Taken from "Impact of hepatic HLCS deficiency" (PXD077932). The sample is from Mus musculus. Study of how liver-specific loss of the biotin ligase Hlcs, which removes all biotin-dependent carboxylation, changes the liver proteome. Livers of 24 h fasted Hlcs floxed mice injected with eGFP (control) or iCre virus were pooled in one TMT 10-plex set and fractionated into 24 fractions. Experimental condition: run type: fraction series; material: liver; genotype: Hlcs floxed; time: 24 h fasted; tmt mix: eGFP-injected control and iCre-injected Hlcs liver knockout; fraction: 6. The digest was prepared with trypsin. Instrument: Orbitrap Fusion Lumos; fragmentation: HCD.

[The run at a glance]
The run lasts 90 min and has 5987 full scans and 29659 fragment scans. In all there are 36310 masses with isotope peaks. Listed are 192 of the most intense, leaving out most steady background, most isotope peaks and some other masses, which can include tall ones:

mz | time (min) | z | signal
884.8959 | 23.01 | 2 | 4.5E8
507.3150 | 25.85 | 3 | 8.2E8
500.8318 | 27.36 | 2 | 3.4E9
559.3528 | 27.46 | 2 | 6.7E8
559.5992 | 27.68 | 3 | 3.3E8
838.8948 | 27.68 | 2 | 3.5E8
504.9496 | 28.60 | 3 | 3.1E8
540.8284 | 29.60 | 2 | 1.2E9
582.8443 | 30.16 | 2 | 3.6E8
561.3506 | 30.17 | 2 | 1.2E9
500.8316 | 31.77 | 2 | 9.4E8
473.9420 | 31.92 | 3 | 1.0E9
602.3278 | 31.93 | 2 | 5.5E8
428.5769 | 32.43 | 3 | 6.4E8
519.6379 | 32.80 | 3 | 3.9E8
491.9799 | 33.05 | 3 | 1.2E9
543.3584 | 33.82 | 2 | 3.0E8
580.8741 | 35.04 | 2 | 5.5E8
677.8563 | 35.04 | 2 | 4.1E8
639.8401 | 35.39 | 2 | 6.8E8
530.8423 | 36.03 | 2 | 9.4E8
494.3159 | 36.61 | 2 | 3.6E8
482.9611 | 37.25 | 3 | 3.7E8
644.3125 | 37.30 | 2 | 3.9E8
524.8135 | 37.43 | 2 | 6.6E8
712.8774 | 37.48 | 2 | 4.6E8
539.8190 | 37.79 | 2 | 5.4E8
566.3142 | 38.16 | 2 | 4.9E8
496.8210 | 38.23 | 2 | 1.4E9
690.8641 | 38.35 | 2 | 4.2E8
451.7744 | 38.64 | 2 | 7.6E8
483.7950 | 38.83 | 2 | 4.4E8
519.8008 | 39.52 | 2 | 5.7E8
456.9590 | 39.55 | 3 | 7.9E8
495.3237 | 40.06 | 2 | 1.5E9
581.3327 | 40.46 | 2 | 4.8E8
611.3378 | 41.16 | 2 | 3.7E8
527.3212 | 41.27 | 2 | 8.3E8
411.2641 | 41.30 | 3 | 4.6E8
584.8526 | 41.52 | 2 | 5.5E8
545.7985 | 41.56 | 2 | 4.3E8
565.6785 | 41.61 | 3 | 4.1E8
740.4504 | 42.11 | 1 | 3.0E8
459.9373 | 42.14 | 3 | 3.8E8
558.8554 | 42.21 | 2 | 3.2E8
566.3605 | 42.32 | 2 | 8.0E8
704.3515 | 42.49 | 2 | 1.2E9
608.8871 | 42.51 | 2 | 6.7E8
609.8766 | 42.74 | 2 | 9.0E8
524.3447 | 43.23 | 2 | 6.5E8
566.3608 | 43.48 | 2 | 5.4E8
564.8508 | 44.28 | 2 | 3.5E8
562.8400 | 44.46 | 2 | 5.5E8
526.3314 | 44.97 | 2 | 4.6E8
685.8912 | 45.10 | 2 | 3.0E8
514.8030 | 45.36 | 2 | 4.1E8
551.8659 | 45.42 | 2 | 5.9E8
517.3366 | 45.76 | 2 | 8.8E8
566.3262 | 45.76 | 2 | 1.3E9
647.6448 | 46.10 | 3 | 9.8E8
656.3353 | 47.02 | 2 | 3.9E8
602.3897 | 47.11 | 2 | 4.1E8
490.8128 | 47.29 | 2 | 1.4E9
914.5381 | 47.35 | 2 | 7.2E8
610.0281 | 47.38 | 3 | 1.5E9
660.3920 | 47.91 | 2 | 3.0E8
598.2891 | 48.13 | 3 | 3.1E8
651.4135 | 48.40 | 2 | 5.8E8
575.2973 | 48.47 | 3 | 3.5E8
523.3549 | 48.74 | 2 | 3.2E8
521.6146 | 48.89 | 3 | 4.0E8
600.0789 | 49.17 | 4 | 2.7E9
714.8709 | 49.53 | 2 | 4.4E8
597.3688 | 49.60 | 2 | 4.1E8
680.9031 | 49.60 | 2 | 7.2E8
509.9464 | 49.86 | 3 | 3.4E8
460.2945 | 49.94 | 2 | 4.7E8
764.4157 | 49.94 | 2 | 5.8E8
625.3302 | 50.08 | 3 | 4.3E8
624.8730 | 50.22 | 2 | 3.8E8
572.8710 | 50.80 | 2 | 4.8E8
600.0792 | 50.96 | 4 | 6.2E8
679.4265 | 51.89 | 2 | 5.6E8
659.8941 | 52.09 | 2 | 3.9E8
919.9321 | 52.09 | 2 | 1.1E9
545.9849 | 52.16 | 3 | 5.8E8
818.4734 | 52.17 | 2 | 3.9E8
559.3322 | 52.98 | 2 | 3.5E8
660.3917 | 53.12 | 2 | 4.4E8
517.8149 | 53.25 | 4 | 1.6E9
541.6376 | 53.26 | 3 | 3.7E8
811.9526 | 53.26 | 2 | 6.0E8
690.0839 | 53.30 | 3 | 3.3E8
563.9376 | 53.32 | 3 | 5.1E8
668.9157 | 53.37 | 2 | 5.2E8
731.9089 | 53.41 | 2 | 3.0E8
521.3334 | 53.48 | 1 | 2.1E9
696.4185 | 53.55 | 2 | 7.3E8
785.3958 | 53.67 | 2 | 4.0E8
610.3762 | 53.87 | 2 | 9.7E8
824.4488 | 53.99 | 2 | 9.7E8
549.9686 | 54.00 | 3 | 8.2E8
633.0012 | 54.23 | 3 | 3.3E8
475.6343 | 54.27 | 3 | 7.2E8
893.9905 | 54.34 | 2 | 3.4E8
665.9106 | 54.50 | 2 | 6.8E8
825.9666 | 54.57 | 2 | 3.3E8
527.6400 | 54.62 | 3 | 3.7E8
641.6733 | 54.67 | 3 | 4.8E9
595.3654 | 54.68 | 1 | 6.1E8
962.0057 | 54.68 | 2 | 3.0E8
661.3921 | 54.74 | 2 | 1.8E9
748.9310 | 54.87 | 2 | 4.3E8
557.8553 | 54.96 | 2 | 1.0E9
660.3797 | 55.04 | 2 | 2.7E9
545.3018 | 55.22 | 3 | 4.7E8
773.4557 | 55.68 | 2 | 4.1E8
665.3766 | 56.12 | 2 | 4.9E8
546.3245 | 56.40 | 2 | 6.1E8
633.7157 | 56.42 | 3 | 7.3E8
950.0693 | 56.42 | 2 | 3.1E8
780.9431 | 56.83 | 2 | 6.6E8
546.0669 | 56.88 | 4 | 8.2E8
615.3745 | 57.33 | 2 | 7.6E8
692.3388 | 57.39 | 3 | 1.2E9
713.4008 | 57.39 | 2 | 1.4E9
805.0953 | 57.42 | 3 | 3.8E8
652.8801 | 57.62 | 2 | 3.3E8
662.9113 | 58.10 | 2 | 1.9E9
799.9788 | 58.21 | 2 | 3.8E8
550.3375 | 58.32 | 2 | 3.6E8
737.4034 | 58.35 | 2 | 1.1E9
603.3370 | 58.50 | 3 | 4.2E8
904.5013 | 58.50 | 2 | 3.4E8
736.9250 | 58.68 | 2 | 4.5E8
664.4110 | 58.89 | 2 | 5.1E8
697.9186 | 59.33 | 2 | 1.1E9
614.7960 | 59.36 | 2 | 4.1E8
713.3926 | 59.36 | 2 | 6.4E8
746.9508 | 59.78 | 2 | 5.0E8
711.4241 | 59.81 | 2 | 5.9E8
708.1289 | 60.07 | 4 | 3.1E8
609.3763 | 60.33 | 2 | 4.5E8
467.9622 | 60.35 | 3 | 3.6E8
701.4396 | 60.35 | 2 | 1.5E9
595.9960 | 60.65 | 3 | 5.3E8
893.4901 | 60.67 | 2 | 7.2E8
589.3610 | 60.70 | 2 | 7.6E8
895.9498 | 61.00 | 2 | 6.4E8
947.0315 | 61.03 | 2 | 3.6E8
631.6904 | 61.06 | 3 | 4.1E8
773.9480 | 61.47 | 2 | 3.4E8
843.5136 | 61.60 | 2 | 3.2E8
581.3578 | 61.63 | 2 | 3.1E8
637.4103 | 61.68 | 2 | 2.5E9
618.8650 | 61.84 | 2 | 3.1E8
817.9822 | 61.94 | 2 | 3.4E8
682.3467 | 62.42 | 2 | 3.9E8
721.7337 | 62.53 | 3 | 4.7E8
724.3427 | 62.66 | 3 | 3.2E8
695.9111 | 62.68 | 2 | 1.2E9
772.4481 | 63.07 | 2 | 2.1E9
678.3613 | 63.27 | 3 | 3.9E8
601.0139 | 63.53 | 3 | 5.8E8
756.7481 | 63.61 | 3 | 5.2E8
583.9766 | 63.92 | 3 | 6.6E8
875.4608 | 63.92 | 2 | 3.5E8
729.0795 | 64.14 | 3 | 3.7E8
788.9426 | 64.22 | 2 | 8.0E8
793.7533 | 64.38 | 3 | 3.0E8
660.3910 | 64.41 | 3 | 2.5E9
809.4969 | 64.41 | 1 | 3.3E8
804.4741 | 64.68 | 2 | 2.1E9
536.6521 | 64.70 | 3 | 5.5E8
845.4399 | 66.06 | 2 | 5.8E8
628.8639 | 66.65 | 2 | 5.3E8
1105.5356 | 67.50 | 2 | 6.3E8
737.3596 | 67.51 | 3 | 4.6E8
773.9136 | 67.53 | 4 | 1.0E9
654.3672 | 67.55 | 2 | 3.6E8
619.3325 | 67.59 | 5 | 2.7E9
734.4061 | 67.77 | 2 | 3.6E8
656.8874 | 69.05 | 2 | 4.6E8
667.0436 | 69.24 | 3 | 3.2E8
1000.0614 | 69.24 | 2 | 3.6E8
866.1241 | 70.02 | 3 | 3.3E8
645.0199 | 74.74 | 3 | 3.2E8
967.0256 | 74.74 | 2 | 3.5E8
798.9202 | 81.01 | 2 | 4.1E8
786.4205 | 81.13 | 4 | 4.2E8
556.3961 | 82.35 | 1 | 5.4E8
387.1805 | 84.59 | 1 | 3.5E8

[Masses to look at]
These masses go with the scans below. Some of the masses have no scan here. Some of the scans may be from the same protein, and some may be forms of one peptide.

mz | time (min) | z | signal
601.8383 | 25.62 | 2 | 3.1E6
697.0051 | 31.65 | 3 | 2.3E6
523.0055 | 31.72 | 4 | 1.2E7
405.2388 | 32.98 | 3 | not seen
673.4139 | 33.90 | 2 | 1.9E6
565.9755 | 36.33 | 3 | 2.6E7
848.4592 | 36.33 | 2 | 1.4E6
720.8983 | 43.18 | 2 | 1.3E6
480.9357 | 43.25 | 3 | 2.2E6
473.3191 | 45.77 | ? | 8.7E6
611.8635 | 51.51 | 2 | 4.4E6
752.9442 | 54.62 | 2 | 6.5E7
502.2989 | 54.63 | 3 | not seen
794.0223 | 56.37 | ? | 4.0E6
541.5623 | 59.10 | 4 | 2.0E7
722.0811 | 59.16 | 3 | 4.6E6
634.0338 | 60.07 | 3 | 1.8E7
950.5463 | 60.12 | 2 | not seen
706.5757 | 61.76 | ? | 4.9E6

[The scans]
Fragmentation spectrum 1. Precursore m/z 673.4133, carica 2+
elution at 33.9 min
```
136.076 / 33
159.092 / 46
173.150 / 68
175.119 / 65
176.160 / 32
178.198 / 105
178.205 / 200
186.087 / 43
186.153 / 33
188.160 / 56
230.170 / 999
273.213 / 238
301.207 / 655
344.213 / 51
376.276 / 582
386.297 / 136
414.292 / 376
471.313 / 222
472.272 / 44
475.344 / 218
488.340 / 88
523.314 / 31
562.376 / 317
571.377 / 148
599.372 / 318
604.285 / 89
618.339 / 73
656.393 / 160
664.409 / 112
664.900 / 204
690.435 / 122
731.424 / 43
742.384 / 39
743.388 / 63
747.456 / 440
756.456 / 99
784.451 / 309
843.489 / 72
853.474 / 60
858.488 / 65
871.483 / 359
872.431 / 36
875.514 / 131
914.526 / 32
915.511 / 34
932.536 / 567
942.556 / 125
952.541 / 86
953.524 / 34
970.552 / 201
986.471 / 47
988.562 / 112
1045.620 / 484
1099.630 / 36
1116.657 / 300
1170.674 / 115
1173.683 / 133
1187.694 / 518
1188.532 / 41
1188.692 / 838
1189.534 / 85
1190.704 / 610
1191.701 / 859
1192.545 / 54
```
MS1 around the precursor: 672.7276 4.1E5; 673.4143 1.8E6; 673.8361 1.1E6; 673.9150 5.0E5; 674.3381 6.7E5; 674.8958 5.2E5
Ions assigned:
int GQ: 186.087
cleaved tag: 230.170
a1: 273.213
b1: 301.207
y1: 376.276
a2: 386.297
b2: 414.292
b3: 471.313
y2: 475.344
y8++: 523.314
y3: 562.376
a4: 571.377
b4: 599.372
b5: 656.393
precursor-H2O++: 664.409
precursor-NH3++: 664.900
y4: 690.435
y5: 747.456
a6: 756.456
b6: 784.451
a7: 843.489
b7-H2O: 853.474
y6-NH3: 858.488
b7: 871.483
y6: 875.514
y7-H2O: 914.526
y7-NH3: 915.511
y7: 932.536
a8: 942.556
b8-H2O: 952.541
b8-NH3: 953.524
b8: 970.552
y8: 1045.620
Ranked matches:
* [TMT6plex]-ALGQGQSVK[TMT6plex]: 0.99
From: Nicotinamide/nicotinic acid mononucleotide adenylyltransferase 3 (Nmnat3, Q99JR6)
Likely co-fragmented peptide: [TMT6plex]-NQVGDENWR [z=2] - y1 175.119, b2 472.272, y4 604.285, b5 743.388, b6 872.431, b7 986.471

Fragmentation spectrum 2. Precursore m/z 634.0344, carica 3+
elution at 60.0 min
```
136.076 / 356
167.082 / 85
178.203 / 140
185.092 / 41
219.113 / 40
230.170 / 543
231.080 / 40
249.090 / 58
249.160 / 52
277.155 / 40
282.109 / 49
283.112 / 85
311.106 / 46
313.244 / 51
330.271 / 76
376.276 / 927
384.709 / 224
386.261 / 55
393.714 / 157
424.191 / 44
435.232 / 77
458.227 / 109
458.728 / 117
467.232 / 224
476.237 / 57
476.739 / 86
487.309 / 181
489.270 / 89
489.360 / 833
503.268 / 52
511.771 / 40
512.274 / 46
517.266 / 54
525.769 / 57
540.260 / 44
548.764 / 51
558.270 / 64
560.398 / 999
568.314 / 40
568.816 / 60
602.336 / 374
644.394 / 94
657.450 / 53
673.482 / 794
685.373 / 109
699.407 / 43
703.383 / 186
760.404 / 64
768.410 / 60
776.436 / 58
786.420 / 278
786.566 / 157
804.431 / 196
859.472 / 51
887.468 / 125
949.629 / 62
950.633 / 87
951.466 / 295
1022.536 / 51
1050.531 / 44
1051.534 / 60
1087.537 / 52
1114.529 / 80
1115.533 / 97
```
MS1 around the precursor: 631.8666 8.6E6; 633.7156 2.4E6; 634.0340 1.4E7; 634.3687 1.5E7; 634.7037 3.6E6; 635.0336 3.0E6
Ions assigned:
Imm-Y: 136.076
cleaved tag: 230.170
int TM[Oxidation]-H2O: 231.080
int TM[Oxidation]: 249.090
int YL-CO: 249.160
int YL: 277.155
int M[Oxidation]Y-CO: 283.112
int M[Oxidation]Y: 311.106
a1: 330.271
y1: 376.276
b5-H2O++: 393.714
int M[Oxidation]YL: 424.191
b6-H2O++: 467.232
b6++: 476.237
b2: 487.309
y2: 489.360
b7-H2O++: 548.764
y3: 560.398
b3: 602.336
y4: 673.482
b4-H2O: 685.373
b4: 703.383
a5: 776.436
b5-H2O: 786.420
y5: 786.566
b5: 804.431
b6-CH4SO: 887.468
y6: 949.629
b6: 951.466
b7-CH4SO: 1050.531
b7: 1114.529
b7 isotope: 1115.533
Ranked matches:
* K[TMT6plex]EDTTM[Oxidation]YLLALK[TMT6plex]: 0.98
From: Microsomal triglyceride transfer protein large subunit (Mttp, O08601)

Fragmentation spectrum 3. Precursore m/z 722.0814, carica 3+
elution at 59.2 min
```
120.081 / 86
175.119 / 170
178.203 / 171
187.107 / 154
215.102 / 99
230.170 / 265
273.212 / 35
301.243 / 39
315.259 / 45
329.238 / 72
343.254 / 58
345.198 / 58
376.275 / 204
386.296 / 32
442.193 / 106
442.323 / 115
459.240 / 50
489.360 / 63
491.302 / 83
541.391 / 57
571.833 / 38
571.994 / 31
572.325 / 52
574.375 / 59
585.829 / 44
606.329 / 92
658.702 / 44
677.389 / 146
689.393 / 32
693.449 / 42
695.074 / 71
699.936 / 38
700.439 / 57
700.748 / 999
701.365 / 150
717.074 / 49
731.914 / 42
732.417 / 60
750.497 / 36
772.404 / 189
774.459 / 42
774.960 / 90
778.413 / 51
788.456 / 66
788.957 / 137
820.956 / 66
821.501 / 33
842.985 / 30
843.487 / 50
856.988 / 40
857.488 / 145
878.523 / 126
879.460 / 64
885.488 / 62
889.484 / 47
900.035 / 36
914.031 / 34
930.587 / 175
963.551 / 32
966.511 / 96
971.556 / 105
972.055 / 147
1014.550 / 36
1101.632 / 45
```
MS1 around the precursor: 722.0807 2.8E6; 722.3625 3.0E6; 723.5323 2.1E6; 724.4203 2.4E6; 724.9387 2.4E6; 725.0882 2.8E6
Ions assigned:
y1: 175.119
cleaved tag: 230.170
b1: 345.198
b2: 459.240
b3: 572.325
b4: 701.365
y6: 750.497
b5: 772.404
a6: 857.488
b6: 885.488
y8-CH4SO: 930.587
Ranked matches:
* [TMT6plex]-DNLEALQRPM[Oxidation]LLHLVR picked at isotope +1: 0.85
From: Microsomal triglyceride transfer protein large subunit (Mttp, O08601)

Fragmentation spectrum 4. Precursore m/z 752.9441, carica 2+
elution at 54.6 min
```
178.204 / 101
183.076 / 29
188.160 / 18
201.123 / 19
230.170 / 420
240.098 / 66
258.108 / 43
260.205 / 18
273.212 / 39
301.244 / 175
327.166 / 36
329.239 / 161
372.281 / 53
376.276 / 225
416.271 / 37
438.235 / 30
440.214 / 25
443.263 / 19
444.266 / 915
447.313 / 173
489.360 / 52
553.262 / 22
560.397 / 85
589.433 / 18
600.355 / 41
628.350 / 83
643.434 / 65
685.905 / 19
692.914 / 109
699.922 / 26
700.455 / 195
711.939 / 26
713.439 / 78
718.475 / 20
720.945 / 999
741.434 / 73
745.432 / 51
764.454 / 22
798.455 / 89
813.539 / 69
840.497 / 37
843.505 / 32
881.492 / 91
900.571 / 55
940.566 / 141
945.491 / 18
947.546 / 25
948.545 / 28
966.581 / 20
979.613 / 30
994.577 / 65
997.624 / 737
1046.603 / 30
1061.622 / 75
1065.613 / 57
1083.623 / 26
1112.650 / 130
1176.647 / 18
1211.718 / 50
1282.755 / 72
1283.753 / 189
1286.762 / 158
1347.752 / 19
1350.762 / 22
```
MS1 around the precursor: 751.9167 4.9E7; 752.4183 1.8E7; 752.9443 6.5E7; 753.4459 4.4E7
Ions assigned:
cleaved tag: 230.170
a1: 301.244
b1: 329.239
y1: 376.276
a2: 416.271
b2: 444.266
y2: 447.313
y3: 560.397
a4: 600.355
b4: 628.350
y4-CH4SO: 643.434
y5-CH4SO: 700.455
a5: 713.439
precursor-CH4SO++: 720.945
b5: 741.434
y5: 764.454
b6: 798.455
y6-CH4SO: 813.539
b7-CH4SO: 881.492
y7-CH4SO: 900.571
b7: 945.491
y7-NH3: 947.546
y7-NH3 isotope: 948.545
b8-CH4SO: 994.577
y8-CH4SO: 997.624
y8: 1061.622
b9-CH4SO: 1065.613
y9-CH4SO: 1112.650
y9: 1176.647
Ranked matches:
* [TMT6plex]-VDPSLGM[Oxidation]IAK[TMT6plex]: 0.99
From: Carnitine O-palmitoyltransferase 1, liver isoform (Cpt1a, P97742)

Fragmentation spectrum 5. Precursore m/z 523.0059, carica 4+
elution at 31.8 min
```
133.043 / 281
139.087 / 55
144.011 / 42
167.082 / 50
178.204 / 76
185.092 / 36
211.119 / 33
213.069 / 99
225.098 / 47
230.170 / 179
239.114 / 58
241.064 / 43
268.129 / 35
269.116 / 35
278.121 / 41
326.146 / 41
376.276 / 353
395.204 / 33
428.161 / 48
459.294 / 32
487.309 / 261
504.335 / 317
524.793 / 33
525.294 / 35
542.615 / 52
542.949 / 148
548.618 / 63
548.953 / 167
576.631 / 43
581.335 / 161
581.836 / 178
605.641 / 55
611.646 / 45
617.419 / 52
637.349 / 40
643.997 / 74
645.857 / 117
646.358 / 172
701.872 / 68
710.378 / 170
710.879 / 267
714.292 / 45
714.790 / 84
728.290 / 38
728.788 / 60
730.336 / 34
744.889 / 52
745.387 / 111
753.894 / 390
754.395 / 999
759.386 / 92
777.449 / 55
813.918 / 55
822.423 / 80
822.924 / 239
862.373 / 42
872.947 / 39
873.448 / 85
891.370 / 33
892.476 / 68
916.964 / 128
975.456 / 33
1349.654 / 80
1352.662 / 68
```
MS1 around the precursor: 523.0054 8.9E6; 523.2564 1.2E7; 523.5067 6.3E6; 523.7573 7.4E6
Ions assigned:
a1: 133.043
int PS-H2O: 167.082
int PS: 185.092
int TH-CO: 211.119
int HS: 225.098
cleaved tag: 230.170
int TH: 239.114
int STH: 326.146
y1: 376.276
b4-H2O: 428.161
y2-NH3: 487.309
y2: 504.335
y6++: 524.793
y6++ isotope: 525.294
y11+++: 548.618
y7++: 581.335
y7++ isotope: 581.836
y3: 617.419
y8-NH3++: 637.349
y8++: 645.857
y8++ isotope: 646.358
y9++: 710.378
y9++ isotope: 710.879
b12-NH3++: 728.290
b12-NH3++ isotope: 728.788
y10-H2O++: 744.889
y10-NH3++: 745.387
y10++: 753.894
y4: 777.449
y11-NH3++: 813.918
y11++: 822.423
y12++: 872.947
y5: 892.476
Ranked matches:
* C[Carbamidomethyl]PSTHSEELRDC[Carbamidomethyl]IQK[TMT6plex]: 0.99
From: Glutamate--cysteine ligase regulatory subunit (Gclm, O09172)

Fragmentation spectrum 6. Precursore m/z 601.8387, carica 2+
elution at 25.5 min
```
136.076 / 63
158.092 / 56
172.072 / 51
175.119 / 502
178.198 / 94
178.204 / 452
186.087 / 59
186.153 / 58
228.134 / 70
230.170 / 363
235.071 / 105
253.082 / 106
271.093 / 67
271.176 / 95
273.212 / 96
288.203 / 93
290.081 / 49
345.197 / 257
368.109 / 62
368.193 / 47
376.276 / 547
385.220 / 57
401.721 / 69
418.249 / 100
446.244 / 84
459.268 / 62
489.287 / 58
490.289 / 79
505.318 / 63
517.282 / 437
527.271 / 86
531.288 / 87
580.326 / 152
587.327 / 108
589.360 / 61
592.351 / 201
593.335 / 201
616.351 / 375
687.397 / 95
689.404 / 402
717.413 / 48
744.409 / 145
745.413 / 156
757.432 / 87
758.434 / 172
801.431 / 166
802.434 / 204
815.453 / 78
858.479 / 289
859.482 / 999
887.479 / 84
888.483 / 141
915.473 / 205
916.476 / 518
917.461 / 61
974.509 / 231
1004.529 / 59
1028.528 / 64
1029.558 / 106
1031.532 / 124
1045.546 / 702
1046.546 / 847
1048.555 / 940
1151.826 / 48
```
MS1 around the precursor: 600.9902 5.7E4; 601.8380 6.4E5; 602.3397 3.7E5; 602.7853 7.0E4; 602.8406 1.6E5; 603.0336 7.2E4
Ions assigned:
y1-NH3: 158.092
y1: 175.119
cleaved tag: 230.170
y2-NH3: 271.176
y2: 288.203
b1: 345.197
y3-NH3: 385.220
a2: 418.249
b2: 446.244
y4: 459.268
a3: 489.287
b3: 517.282
y5: 587.327
b4: 616.351
b5: 744.409
y7: 757.432
b6: 801.431
y8: 858.479
a7: 887.479
b7: 915.473
Ranked matches:
* [TMT6plex]-DTAVQGNIR: 0.99
From: Peflin (Pef1, Q8BFY6)

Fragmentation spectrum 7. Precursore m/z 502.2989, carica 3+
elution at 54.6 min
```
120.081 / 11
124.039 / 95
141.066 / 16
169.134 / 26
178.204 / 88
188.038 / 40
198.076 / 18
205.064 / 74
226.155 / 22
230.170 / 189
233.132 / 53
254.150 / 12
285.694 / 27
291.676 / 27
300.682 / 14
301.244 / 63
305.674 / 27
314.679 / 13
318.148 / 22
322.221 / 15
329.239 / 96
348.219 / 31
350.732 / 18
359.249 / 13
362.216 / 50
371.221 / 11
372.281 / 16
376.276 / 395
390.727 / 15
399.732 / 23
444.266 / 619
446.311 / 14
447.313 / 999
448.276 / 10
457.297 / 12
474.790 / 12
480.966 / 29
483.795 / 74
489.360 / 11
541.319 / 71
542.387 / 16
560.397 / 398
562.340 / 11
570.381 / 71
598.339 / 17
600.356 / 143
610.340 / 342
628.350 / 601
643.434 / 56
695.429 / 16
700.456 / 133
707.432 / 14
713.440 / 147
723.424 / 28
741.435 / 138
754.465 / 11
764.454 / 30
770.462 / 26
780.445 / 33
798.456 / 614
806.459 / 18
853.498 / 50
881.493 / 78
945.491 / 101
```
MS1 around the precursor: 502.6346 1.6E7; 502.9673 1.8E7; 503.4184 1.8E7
The same neutral mass as scan 4, in a different charge state and at about the same time. Shared peaks include scan 4's b4, b5, b6, b7, y1, y2, y3 and y5.
Ions assigned:
int GM[Oxidation]: 205.064
cleaved tag: 230.170
a1: 301.244
int LGM[Oxidation]: 318.148
b1: 329.239
y1-NH3: 359.249
y1: 376.276
b2: 444.266
y2: 447.313
precursor-CH4SO+++: 480.966
b3: 541.319
y3-H2O: 542.387
y3: 560.397
a4: 600.356
b4-H2O: 610.340
b4: 628.350
y4-CH4SO: 643.434
y5-CH4SO: 700.456
y4: 707.432
a5: 713.440
b5-H2O: 723.424
b5: 741.435
y5: 764.454
a6: 770.462
b6-H2O: 780.445
b6: 798.456
b7-CH4SO: 881.493
b7: 945.491
Ranked matches:
* [TMT6plex]-VDPSLGM[Oxidation]IAK[TMT6plex]: 0.99
From: Carnitine O-palmitoyltransferase 1, liver isoform (Cpt1a, P97742)

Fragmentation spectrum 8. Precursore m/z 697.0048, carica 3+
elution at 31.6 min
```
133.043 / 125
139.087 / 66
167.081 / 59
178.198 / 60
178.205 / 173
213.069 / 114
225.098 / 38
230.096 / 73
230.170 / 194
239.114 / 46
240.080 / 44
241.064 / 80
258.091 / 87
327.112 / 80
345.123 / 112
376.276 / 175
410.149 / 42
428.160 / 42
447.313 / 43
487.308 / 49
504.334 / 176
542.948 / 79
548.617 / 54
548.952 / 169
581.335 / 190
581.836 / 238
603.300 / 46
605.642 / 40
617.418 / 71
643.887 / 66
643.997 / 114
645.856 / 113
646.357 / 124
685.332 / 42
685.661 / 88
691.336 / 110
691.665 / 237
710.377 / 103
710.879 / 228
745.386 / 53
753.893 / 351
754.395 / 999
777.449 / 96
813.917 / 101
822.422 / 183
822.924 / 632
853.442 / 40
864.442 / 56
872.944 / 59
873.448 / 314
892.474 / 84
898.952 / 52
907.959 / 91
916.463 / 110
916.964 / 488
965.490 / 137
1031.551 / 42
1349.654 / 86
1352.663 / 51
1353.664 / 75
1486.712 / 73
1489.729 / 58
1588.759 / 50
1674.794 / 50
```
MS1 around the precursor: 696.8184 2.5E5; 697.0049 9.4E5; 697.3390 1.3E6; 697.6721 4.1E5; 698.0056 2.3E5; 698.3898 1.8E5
The same neutral mass as scan 5, in a different charge state and at about the same time. The peaks in common include that scan's y4, y5, y7++, y8++, y9++, y10++, y11++ and y12++.
Ions assigned:
a1: 133.043
a2: 230.096
cleaved tag: 230.170
b2-H2O: 240.080
b2: 258.091
b3-H2O: 327.112
b3: 345.123
y1: 376.276
b4-H2O: 428.160
y2-NH3: 487.308
y2: 504.334
y7++: 581.335
y7++ isotope: 581.836
y3: 617.418
y8++: 645.856
y8++ isotope: 646.357
precursor-NH3+++: 691.336
precursor-NH3+++ isotope: 691.665
y9++: 710.377
y10-NH3++: 745.386
y10++: 753.893
y4: 777.449
y11-NH3++: 813.917
y11++: 822.422
y12++: 872.944
y5: 892.474
y13++: 916.463
y6-NH3: 1031.551
Ranked matches:
* C[Carbamidomethyl]PSTHSEELRDC[Carbamidomethyl]IQK[TMT6plex]: 0.99
From: Glutamate--cysteine ligase regulatory subunit (Gclm, O09172)

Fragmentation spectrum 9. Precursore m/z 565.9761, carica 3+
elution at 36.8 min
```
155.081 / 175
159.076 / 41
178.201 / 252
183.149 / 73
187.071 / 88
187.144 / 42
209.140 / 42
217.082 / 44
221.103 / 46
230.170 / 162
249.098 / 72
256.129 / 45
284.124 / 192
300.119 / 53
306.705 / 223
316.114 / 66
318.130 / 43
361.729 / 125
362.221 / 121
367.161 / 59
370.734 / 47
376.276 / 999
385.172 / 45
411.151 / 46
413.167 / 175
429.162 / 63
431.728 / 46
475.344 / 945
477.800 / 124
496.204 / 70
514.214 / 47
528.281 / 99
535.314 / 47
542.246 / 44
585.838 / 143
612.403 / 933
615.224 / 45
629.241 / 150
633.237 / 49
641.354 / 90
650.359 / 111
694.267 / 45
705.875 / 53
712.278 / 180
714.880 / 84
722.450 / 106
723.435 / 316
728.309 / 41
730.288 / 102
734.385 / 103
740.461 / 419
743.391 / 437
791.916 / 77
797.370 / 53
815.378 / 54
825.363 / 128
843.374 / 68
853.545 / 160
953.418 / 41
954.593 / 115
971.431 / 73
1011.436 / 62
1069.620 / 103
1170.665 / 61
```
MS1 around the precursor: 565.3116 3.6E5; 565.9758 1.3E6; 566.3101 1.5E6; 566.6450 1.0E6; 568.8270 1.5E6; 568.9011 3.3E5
Ions assigned:
int PG: 155.081
int GE-CO: 159.076
a2: 183.149
int GE: 187.071
int TD: 217.082
cleaved tag: 230.170
int PGE: 284.124
int TDT-H2O: 300.119
y3++: 306.705
int GEE: 316.114
int TDT: 318.130
y4-NH3++: 362.221
y4++: 370.734
y1: 376.276
int PGEE: 413.167
y2: 475.344
y6++: 477.800
int PGEET: 514.214
y12+++: 528.281
y7++: 535.314
y8++: 585.838
y3: 612.403
int PGEETD: 629.241
y9-H2O++: 641.354
y9++: 650.359
y10-H2O++: 705.875
y10++: 714.880
y4-H2O: 722.450
y4-NH3: 723.435
y11-H2O++: 734.385
y4: 740.461
y11++: 743.391
y12++: 791.916
a8: 815.378
b8-H2O: 825.363
b8: 843.374
y5: 853.545
y6: 954.593
y7: 1069.620
y8: 1170.665
Ranked matches:
* IPGEETDTIQHVK[TMT6plex]: 0.99
From: Carnitine O-palmitoyltransferase 1, liver isoform (Cpt1a, P97742)

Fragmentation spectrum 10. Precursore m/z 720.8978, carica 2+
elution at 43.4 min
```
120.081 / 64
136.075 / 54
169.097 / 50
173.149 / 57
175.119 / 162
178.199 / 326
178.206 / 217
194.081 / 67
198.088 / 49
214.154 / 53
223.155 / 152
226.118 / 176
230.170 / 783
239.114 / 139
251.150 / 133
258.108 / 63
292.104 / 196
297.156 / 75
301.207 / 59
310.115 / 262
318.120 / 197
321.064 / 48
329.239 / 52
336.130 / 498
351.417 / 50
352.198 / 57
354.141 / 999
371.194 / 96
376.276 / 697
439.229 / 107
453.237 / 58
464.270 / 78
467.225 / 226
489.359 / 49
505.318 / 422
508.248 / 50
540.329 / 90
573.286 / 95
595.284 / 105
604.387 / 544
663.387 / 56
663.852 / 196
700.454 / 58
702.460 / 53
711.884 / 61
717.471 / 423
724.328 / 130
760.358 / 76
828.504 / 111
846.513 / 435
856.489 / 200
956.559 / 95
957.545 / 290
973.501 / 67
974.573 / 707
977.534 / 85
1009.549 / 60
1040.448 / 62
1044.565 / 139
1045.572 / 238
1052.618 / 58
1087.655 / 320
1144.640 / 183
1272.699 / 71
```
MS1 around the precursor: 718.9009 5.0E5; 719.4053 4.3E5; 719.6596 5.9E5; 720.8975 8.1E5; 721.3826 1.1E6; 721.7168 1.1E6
Ions assigned:
int HI-CO: 223.155
cleaved tag: 230.170
int TH: 239.114
int HI: 251.150
int QE: 258.108
b3-H2O: 336.130
int THI: 352.198
b3: 354.141
int IQE: 371.194
y1: 376.276
a4: 439.229
b4: 467.225
y2: 505.318
int HIQE: 508.248
b5: 595.284
y3: 604.387
y9++: 663.387
y4: 717.471
b6: 724.328
y5-H2O: 828.504
y5: 846.513
y6-H2O: 956.559
y6-NH3: 957.545
y6: 974.573
y7: 1087.655
Ranked matches:
* DTHIQEIVEK[TMT6plex]: 0.99
From: Nicotinamide/nicotinic acid mononucleotide adenylyltransferase 3 (Nmnat3, Q99JR6)

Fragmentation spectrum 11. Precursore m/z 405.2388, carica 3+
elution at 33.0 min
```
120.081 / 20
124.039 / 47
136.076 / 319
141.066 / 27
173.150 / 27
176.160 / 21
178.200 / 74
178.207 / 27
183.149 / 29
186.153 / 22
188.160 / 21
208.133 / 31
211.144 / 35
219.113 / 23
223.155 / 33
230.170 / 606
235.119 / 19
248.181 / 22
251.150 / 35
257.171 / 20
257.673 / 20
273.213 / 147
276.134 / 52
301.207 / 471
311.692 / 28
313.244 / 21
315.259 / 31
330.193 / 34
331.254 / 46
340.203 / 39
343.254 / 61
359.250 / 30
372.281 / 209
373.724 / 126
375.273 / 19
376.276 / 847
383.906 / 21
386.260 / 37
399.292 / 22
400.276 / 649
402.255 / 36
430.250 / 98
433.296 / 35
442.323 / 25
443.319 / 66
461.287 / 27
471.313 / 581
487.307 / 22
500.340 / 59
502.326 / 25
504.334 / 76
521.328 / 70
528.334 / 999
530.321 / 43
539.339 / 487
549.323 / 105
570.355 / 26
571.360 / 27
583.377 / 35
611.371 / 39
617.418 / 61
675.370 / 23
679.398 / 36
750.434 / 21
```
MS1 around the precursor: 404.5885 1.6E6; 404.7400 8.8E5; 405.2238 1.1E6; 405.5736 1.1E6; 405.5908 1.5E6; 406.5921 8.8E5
Ions assigned:
Imm-Y: 136.076
cleaved tag: 230.170
a1: 273.213
b1: 301.207
y1-NH3: 359.250
a2: 372.281
y1: 376.276
precursor-CH4SO+++: 383.906
b2: 400.276
a3: 443.319
b3: 471.313
a4: 500.340
y2-H2O: 521.328
b4: 528.334
y2: 539.339
b5-CH4SO: 611.371
b5: 675.370
y4-CH4SO: 679.398
y5-CH4SO: 750.434
Ranked matches:
* [TMT6plex]-AVAGM[Oxidation]YK[TMT6plex]: 0.99
From: Protein PRRC1 (Prrc1, Q3UPH1)

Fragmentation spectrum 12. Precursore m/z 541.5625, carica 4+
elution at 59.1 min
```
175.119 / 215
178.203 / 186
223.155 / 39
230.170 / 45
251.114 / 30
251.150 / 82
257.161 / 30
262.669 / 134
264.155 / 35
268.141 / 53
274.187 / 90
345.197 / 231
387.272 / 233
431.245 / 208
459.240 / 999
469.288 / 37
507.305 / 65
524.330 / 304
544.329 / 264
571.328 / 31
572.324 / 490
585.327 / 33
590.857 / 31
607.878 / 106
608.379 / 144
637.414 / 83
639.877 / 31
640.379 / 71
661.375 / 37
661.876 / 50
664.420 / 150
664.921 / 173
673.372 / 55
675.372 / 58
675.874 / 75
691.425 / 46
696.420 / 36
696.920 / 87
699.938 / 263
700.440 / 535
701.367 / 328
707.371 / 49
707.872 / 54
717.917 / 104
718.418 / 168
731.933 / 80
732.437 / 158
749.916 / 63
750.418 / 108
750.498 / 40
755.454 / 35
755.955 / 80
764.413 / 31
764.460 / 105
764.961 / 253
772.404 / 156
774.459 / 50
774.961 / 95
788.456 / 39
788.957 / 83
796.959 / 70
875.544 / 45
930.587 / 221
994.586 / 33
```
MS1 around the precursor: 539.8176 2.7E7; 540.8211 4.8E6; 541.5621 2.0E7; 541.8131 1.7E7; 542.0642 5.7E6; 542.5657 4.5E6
Ions assigned:
y1: 175.119
int LH-CO: 223.155
cleaved tag: 230.170
int LH: 251.150
y2-NH3: 257.161
y4++: 262.669
y2: 274.187
b1: 345.197
y3: 387.272
a2: 431.245
b2: 459.240
int ALQR: 469.288
y4-NH3: 507.305
y4: 524.330
a3: 544.329
b3: 572.324
b8++: 585.327
y10-CH4SO++: 607.878
y10-CH4SO++ isotope: 608.379
y5: 637.414
y10++: 639.877
y11-CH4SO++: 664.420
y11-CH4SO++ isotope: 664.921
a4: 673.372
y11++: 696.420
y12-CH4SO++: 699.938
b4: 701.367
b10++: 707.371
b10++ isotope: 707.872
y12++: 731.933
y6: 750.498
b5: 772.404
y8-CH4SO: 930.587
y8: 994.586
Ranked matches:
* [TMT6plex]-DNLEALQRPM[Oxidation]LLHLVR: 0.99
From: Microsomal triglyceride transfer protein large subunit (Mttp, O08601)

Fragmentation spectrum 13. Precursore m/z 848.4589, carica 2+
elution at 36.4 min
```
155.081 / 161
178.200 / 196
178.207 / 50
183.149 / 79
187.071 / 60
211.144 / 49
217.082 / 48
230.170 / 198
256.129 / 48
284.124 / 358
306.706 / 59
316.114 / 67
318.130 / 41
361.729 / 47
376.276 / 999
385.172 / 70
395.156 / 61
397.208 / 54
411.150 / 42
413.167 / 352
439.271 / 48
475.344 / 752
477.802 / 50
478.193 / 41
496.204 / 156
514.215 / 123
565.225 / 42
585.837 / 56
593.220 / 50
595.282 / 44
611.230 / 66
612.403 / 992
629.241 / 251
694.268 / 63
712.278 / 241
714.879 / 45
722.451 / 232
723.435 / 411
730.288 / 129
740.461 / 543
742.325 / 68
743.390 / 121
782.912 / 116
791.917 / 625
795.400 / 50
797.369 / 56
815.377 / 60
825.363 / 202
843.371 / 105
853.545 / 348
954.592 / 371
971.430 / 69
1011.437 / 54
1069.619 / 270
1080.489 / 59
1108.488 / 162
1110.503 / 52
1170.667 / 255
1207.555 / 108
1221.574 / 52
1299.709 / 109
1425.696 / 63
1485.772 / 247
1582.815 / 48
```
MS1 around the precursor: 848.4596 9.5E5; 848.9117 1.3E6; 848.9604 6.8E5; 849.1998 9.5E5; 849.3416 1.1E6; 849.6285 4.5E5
The same neutral mass as scan 9, in a different charge state and at about the same time. The peaks in common include that scan's y6, y6++, y7, y8, y8++, y10++, y11++ and y12++.
Ions assigned:
int PG: 155.081
a2: 183.149
int GE: 187.071
b2: 211.144
int TD: 217.082
cleaved tag: 230.170
int PGE: 284.124
int GEE: 316.114
int TDT: 318.130
y1: 376.276
b4: 397.208
int PGEE: 413.167
y2: 475.344
y6++: 477.802
int PGEET: 514.215
y8++: 585.837
y3: 612.403
int PGEETD: 629.241
y10++: 714.879
y4-H2O: 722.451
y4-NH3: 723.435
y4: 740.461
b7: 742.325
y11++: 743.390
y12-H2O++: 782.912
y12++: 791.917
a8: 815.377
b8-H2O: 825.363
b8: 843.371
y5: 853.545
y6: 954.592
y7: 1069.619
y8: 1170.667
b11: 1221.574
y9: 1299.709
y11: 1485.772
y12: 1582.815
Ranked matches:
* IPGEETDTIQHVK[TMT6plex]: 0.99
From: Carnitine O-palmitoyltransferase 1, liver isoform (Cpt1a, P97742)

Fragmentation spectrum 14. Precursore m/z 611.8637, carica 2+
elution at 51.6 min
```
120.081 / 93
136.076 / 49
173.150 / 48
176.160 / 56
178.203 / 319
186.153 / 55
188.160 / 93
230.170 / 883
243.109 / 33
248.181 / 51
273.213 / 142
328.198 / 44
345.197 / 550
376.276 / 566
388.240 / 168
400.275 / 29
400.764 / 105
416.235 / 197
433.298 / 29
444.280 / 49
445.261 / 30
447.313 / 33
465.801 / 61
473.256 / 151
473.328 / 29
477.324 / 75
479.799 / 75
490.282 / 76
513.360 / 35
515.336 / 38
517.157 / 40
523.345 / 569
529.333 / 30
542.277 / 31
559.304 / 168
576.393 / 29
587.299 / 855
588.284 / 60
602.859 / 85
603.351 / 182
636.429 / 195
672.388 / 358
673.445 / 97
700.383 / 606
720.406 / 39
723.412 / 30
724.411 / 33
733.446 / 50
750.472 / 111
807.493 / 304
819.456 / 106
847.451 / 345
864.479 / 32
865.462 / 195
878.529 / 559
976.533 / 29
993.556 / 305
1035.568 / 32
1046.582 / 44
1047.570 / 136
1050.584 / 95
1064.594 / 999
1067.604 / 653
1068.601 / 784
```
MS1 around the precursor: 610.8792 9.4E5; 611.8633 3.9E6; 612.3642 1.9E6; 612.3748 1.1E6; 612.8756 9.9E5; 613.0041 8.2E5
Ions assigned:
Imm-F: 120.081
cleaved tag: 230.170
int QGG: 243.109
b1: 345.197
y1: 376.276
a2: 445.261
b2: 473.256
y2: 523.345
a4: 559.304
b4: 587.299
precursor-H2O++: 602.859
precursor-NH3++: 603.351
y3: 636.429
a5: 672.388
b5: 700.383
y5-NH3: 733.446
y5: 750.472
a6: 819.456
b6: 847.451
y6: 878.529
Ranked matches:
* [TMT6plex]-DQGGLFK[TMT6plex]: 0.45
* [TMT6plex]-QDGGLFK[TMT6plex]: 0.30
The peaks leave doubt about the order of one residue pair.

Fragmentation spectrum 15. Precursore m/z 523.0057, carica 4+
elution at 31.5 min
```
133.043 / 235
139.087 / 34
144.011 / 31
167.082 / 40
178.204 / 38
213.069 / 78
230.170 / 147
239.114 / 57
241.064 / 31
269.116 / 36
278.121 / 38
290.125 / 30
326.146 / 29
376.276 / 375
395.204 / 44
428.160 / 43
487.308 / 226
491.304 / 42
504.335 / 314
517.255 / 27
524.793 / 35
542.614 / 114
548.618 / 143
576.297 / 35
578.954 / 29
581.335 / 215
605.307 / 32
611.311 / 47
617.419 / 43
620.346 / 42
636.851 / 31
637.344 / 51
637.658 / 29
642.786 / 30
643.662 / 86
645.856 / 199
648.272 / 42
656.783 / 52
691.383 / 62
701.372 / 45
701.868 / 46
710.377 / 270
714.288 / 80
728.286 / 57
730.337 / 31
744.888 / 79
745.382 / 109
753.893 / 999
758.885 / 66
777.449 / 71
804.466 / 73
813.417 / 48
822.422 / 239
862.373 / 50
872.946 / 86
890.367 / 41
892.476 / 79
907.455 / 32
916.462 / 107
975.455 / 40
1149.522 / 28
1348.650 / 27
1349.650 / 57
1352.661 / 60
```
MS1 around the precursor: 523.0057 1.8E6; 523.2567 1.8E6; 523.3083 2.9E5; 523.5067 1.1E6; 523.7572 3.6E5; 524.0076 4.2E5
The same precursor as scan 5 and at about the same time. Recurring here: scan 5's y6++, y7++, y8++, y9++, y10++, y11++, y11+++ and y12++.
Ions assigned:
a1: 133.043
cleaved tag: 230.170
int TH: 239.114
int STH: 326.146
y1: 376.276
b4-H2O: 428.160
y2-NH3: 487.308
y2: 504.335
y6++: 524.793
y11+++: 548.618
y7++: 581.335
y13+++: 611.311
y3: 617.419
y8-H2O++: 636.851
y8-NH3++: 637.344
y14+++: 643.662
y8++: 645.856
b11-NH3++: 648.272
b11++: 656.783
y9-H2O++: 701.372
y9-NH3++: 701.868
y9++: 710.377
b12-NH3++: 728.286
y10-H2O++: 744.888
y10-NH3++: 745.382
y10++: 753.893
y4: 777.449
y11-H2O++: 813.417
y11++: 822.422
y12++: 872.946
y5: 892.476
y13-H2O++: 907.455
y13++: 916.462
Ranked matches:
* C[Carbamidomethyl]PSTHSEELRDC[Carbamidomethyl]IQK[TMT6plex]: 0.99
From: Glutamate--cysteine ligase regulatory subunit (Gclm, O09172)

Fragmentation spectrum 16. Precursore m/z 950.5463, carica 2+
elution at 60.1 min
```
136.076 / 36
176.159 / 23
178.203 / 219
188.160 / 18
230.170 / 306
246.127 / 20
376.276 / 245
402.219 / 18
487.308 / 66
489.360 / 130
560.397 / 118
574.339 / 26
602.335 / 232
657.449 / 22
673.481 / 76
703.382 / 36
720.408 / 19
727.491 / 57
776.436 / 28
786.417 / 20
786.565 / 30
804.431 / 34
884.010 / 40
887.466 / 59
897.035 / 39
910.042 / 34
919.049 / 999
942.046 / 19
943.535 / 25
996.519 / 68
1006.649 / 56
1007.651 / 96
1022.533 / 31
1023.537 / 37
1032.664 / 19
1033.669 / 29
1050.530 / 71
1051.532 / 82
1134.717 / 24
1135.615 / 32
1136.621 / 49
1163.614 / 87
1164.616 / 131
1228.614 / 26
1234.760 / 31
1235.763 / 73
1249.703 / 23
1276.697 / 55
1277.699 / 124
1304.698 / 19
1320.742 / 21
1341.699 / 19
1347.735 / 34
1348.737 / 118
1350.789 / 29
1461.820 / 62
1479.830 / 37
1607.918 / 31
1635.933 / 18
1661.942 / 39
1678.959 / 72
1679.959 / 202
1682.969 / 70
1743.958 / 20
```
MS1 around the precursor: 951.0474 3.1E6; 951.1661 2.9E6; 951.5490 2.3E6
Same neutral mass as scan 2, in a different charge state and at about the same time. The peaks in common include scan 2's b3, b4, b5, y1, y2, y3, y4 and y5.
Ions assigned:
Imm-Y: 136.076
cleaved tag: 230.170
y1: 376.276
b2: 487.308
y2: 489.360
y3: 560.397
a3: 574.339
b3: 602.335
y4: 673.481
b4: 703.382
a5: 776.436
b5-H2O: 786.417
y5: 786.565
b5: 804.431
b6-CH4SO: 887.466
y7-CH4SO: 1032.664
b7-CH4SO: 1050.530
b7-CH4SO isotope: 1051.532
b8-CH4SO: 1163.614
y9-CH4SO: 1234.760
b9-CH4SO: 1276.697
b10-CH4SO: 1347.735
Ranked matches:
* K[TMT6plex]EDTTM[Oxidation]YLLALK[TMT6plex]: 0.65
* [TMT6plex]-KEDTTM[Oxidation]YLLALK[TMT6plex]: 0.35
Same sequence; the site is what is uncertain.
From: Microsomal triglyceride transfer protein large subunit (Mttp, O08601)

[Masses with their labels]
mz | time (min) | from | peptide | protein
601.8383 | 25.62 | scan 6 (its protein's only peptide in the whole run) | [TMT6plex]-DTAVQGNIR | Pef1 (rests on one peptide)
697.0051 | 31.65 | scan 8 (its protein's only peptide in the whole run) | C[Carbamidomethyl]PSTHSEELRDC[Carbamidomethyl]IQK[TMT6plex] | Gclm (rests on one peptide)
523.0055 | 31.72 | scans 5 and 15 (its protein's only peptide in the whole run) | C[Carbamidomethyl]PSTHSEELRDC[Carbamidomethyl]IQK[TMT6plex] | Gclm (rests on one peptide)
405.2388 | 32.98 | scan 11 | [TMT6plex]-AVAGM[Oxidation]YK[TMT6plex] | Prrc1
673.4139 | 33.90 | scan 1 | [TMT6plex]-ALGQGQSVK[TMT6plex] | Nmnat3
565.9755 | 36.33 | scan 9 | IPGEETDTIQHVK[TMT6plex] | Cpt1a
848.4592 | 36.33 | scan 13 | IPGEETDTIQHVK[TMT6plex] | Cpt1a
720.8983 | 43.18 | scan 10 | DTHIQEIVEK[TMT6plex] | Nmnat3
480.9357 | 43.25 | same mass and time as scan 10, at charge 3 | DTHIQEIVEK[TMT6plex] | Nmnat3
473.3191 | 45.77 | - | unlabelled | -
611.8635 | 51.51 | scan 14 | [TMT6plex]-DQGGLFK[TMT6plex] (only a guess) | -
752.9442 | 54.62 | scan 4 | [TMT6plex]-VDPSLGM[Oxidation]IAK[TMT6plex] | Cpt1a
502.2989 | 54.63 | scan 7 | [TMT6plex]-VDPSLGM[Oxidation]IAK[TMT6plex] | Cpt1a
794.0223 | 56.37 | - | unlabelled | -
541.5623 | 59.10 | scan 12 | [TMT6plex]-DNLEALQRPM[Oxidation]LLHLVR | Mttp
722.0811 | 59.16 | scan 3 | [TMT6plex]-DNLEALQRPM[Oxidation]LLHLVR picked at isotope +1 | Mttp
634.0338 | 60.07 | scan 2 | K[TMT6plex]EDTTM[Oxidation]YLLALK[TMT6plex] | Mttp
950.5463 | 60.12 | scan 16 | K[TMT6plex]EDTTM[Oxidation]YLLALK[TMT6plex] (site uncertain) | Mttp
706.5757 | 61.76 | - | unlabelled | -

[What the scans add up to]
- Scans 1 and 10: 2 peptides of Nicotinamide/nicotinic acid mononucleotide adenylyltransferase 3 (Nmnat3, Q99JR6). These scans cover residues 149-158 and 207-215 of its 245 residues.
- Scans 2, 3, 12 and 16: 2 peptides of Microsomal triglyceride transfer protein large subunit (Mttp, O08601). These scans cover residues 114-129 and 467-478 of its 894 residues.
- Scans 4, 7, 9 and 13: 2 peptides of Carnitine O-palmitoyltransferase 1, liver isoform (Cpt1a, P97742). These scans cover residues 77-86 and 317-329 of its 773 residues.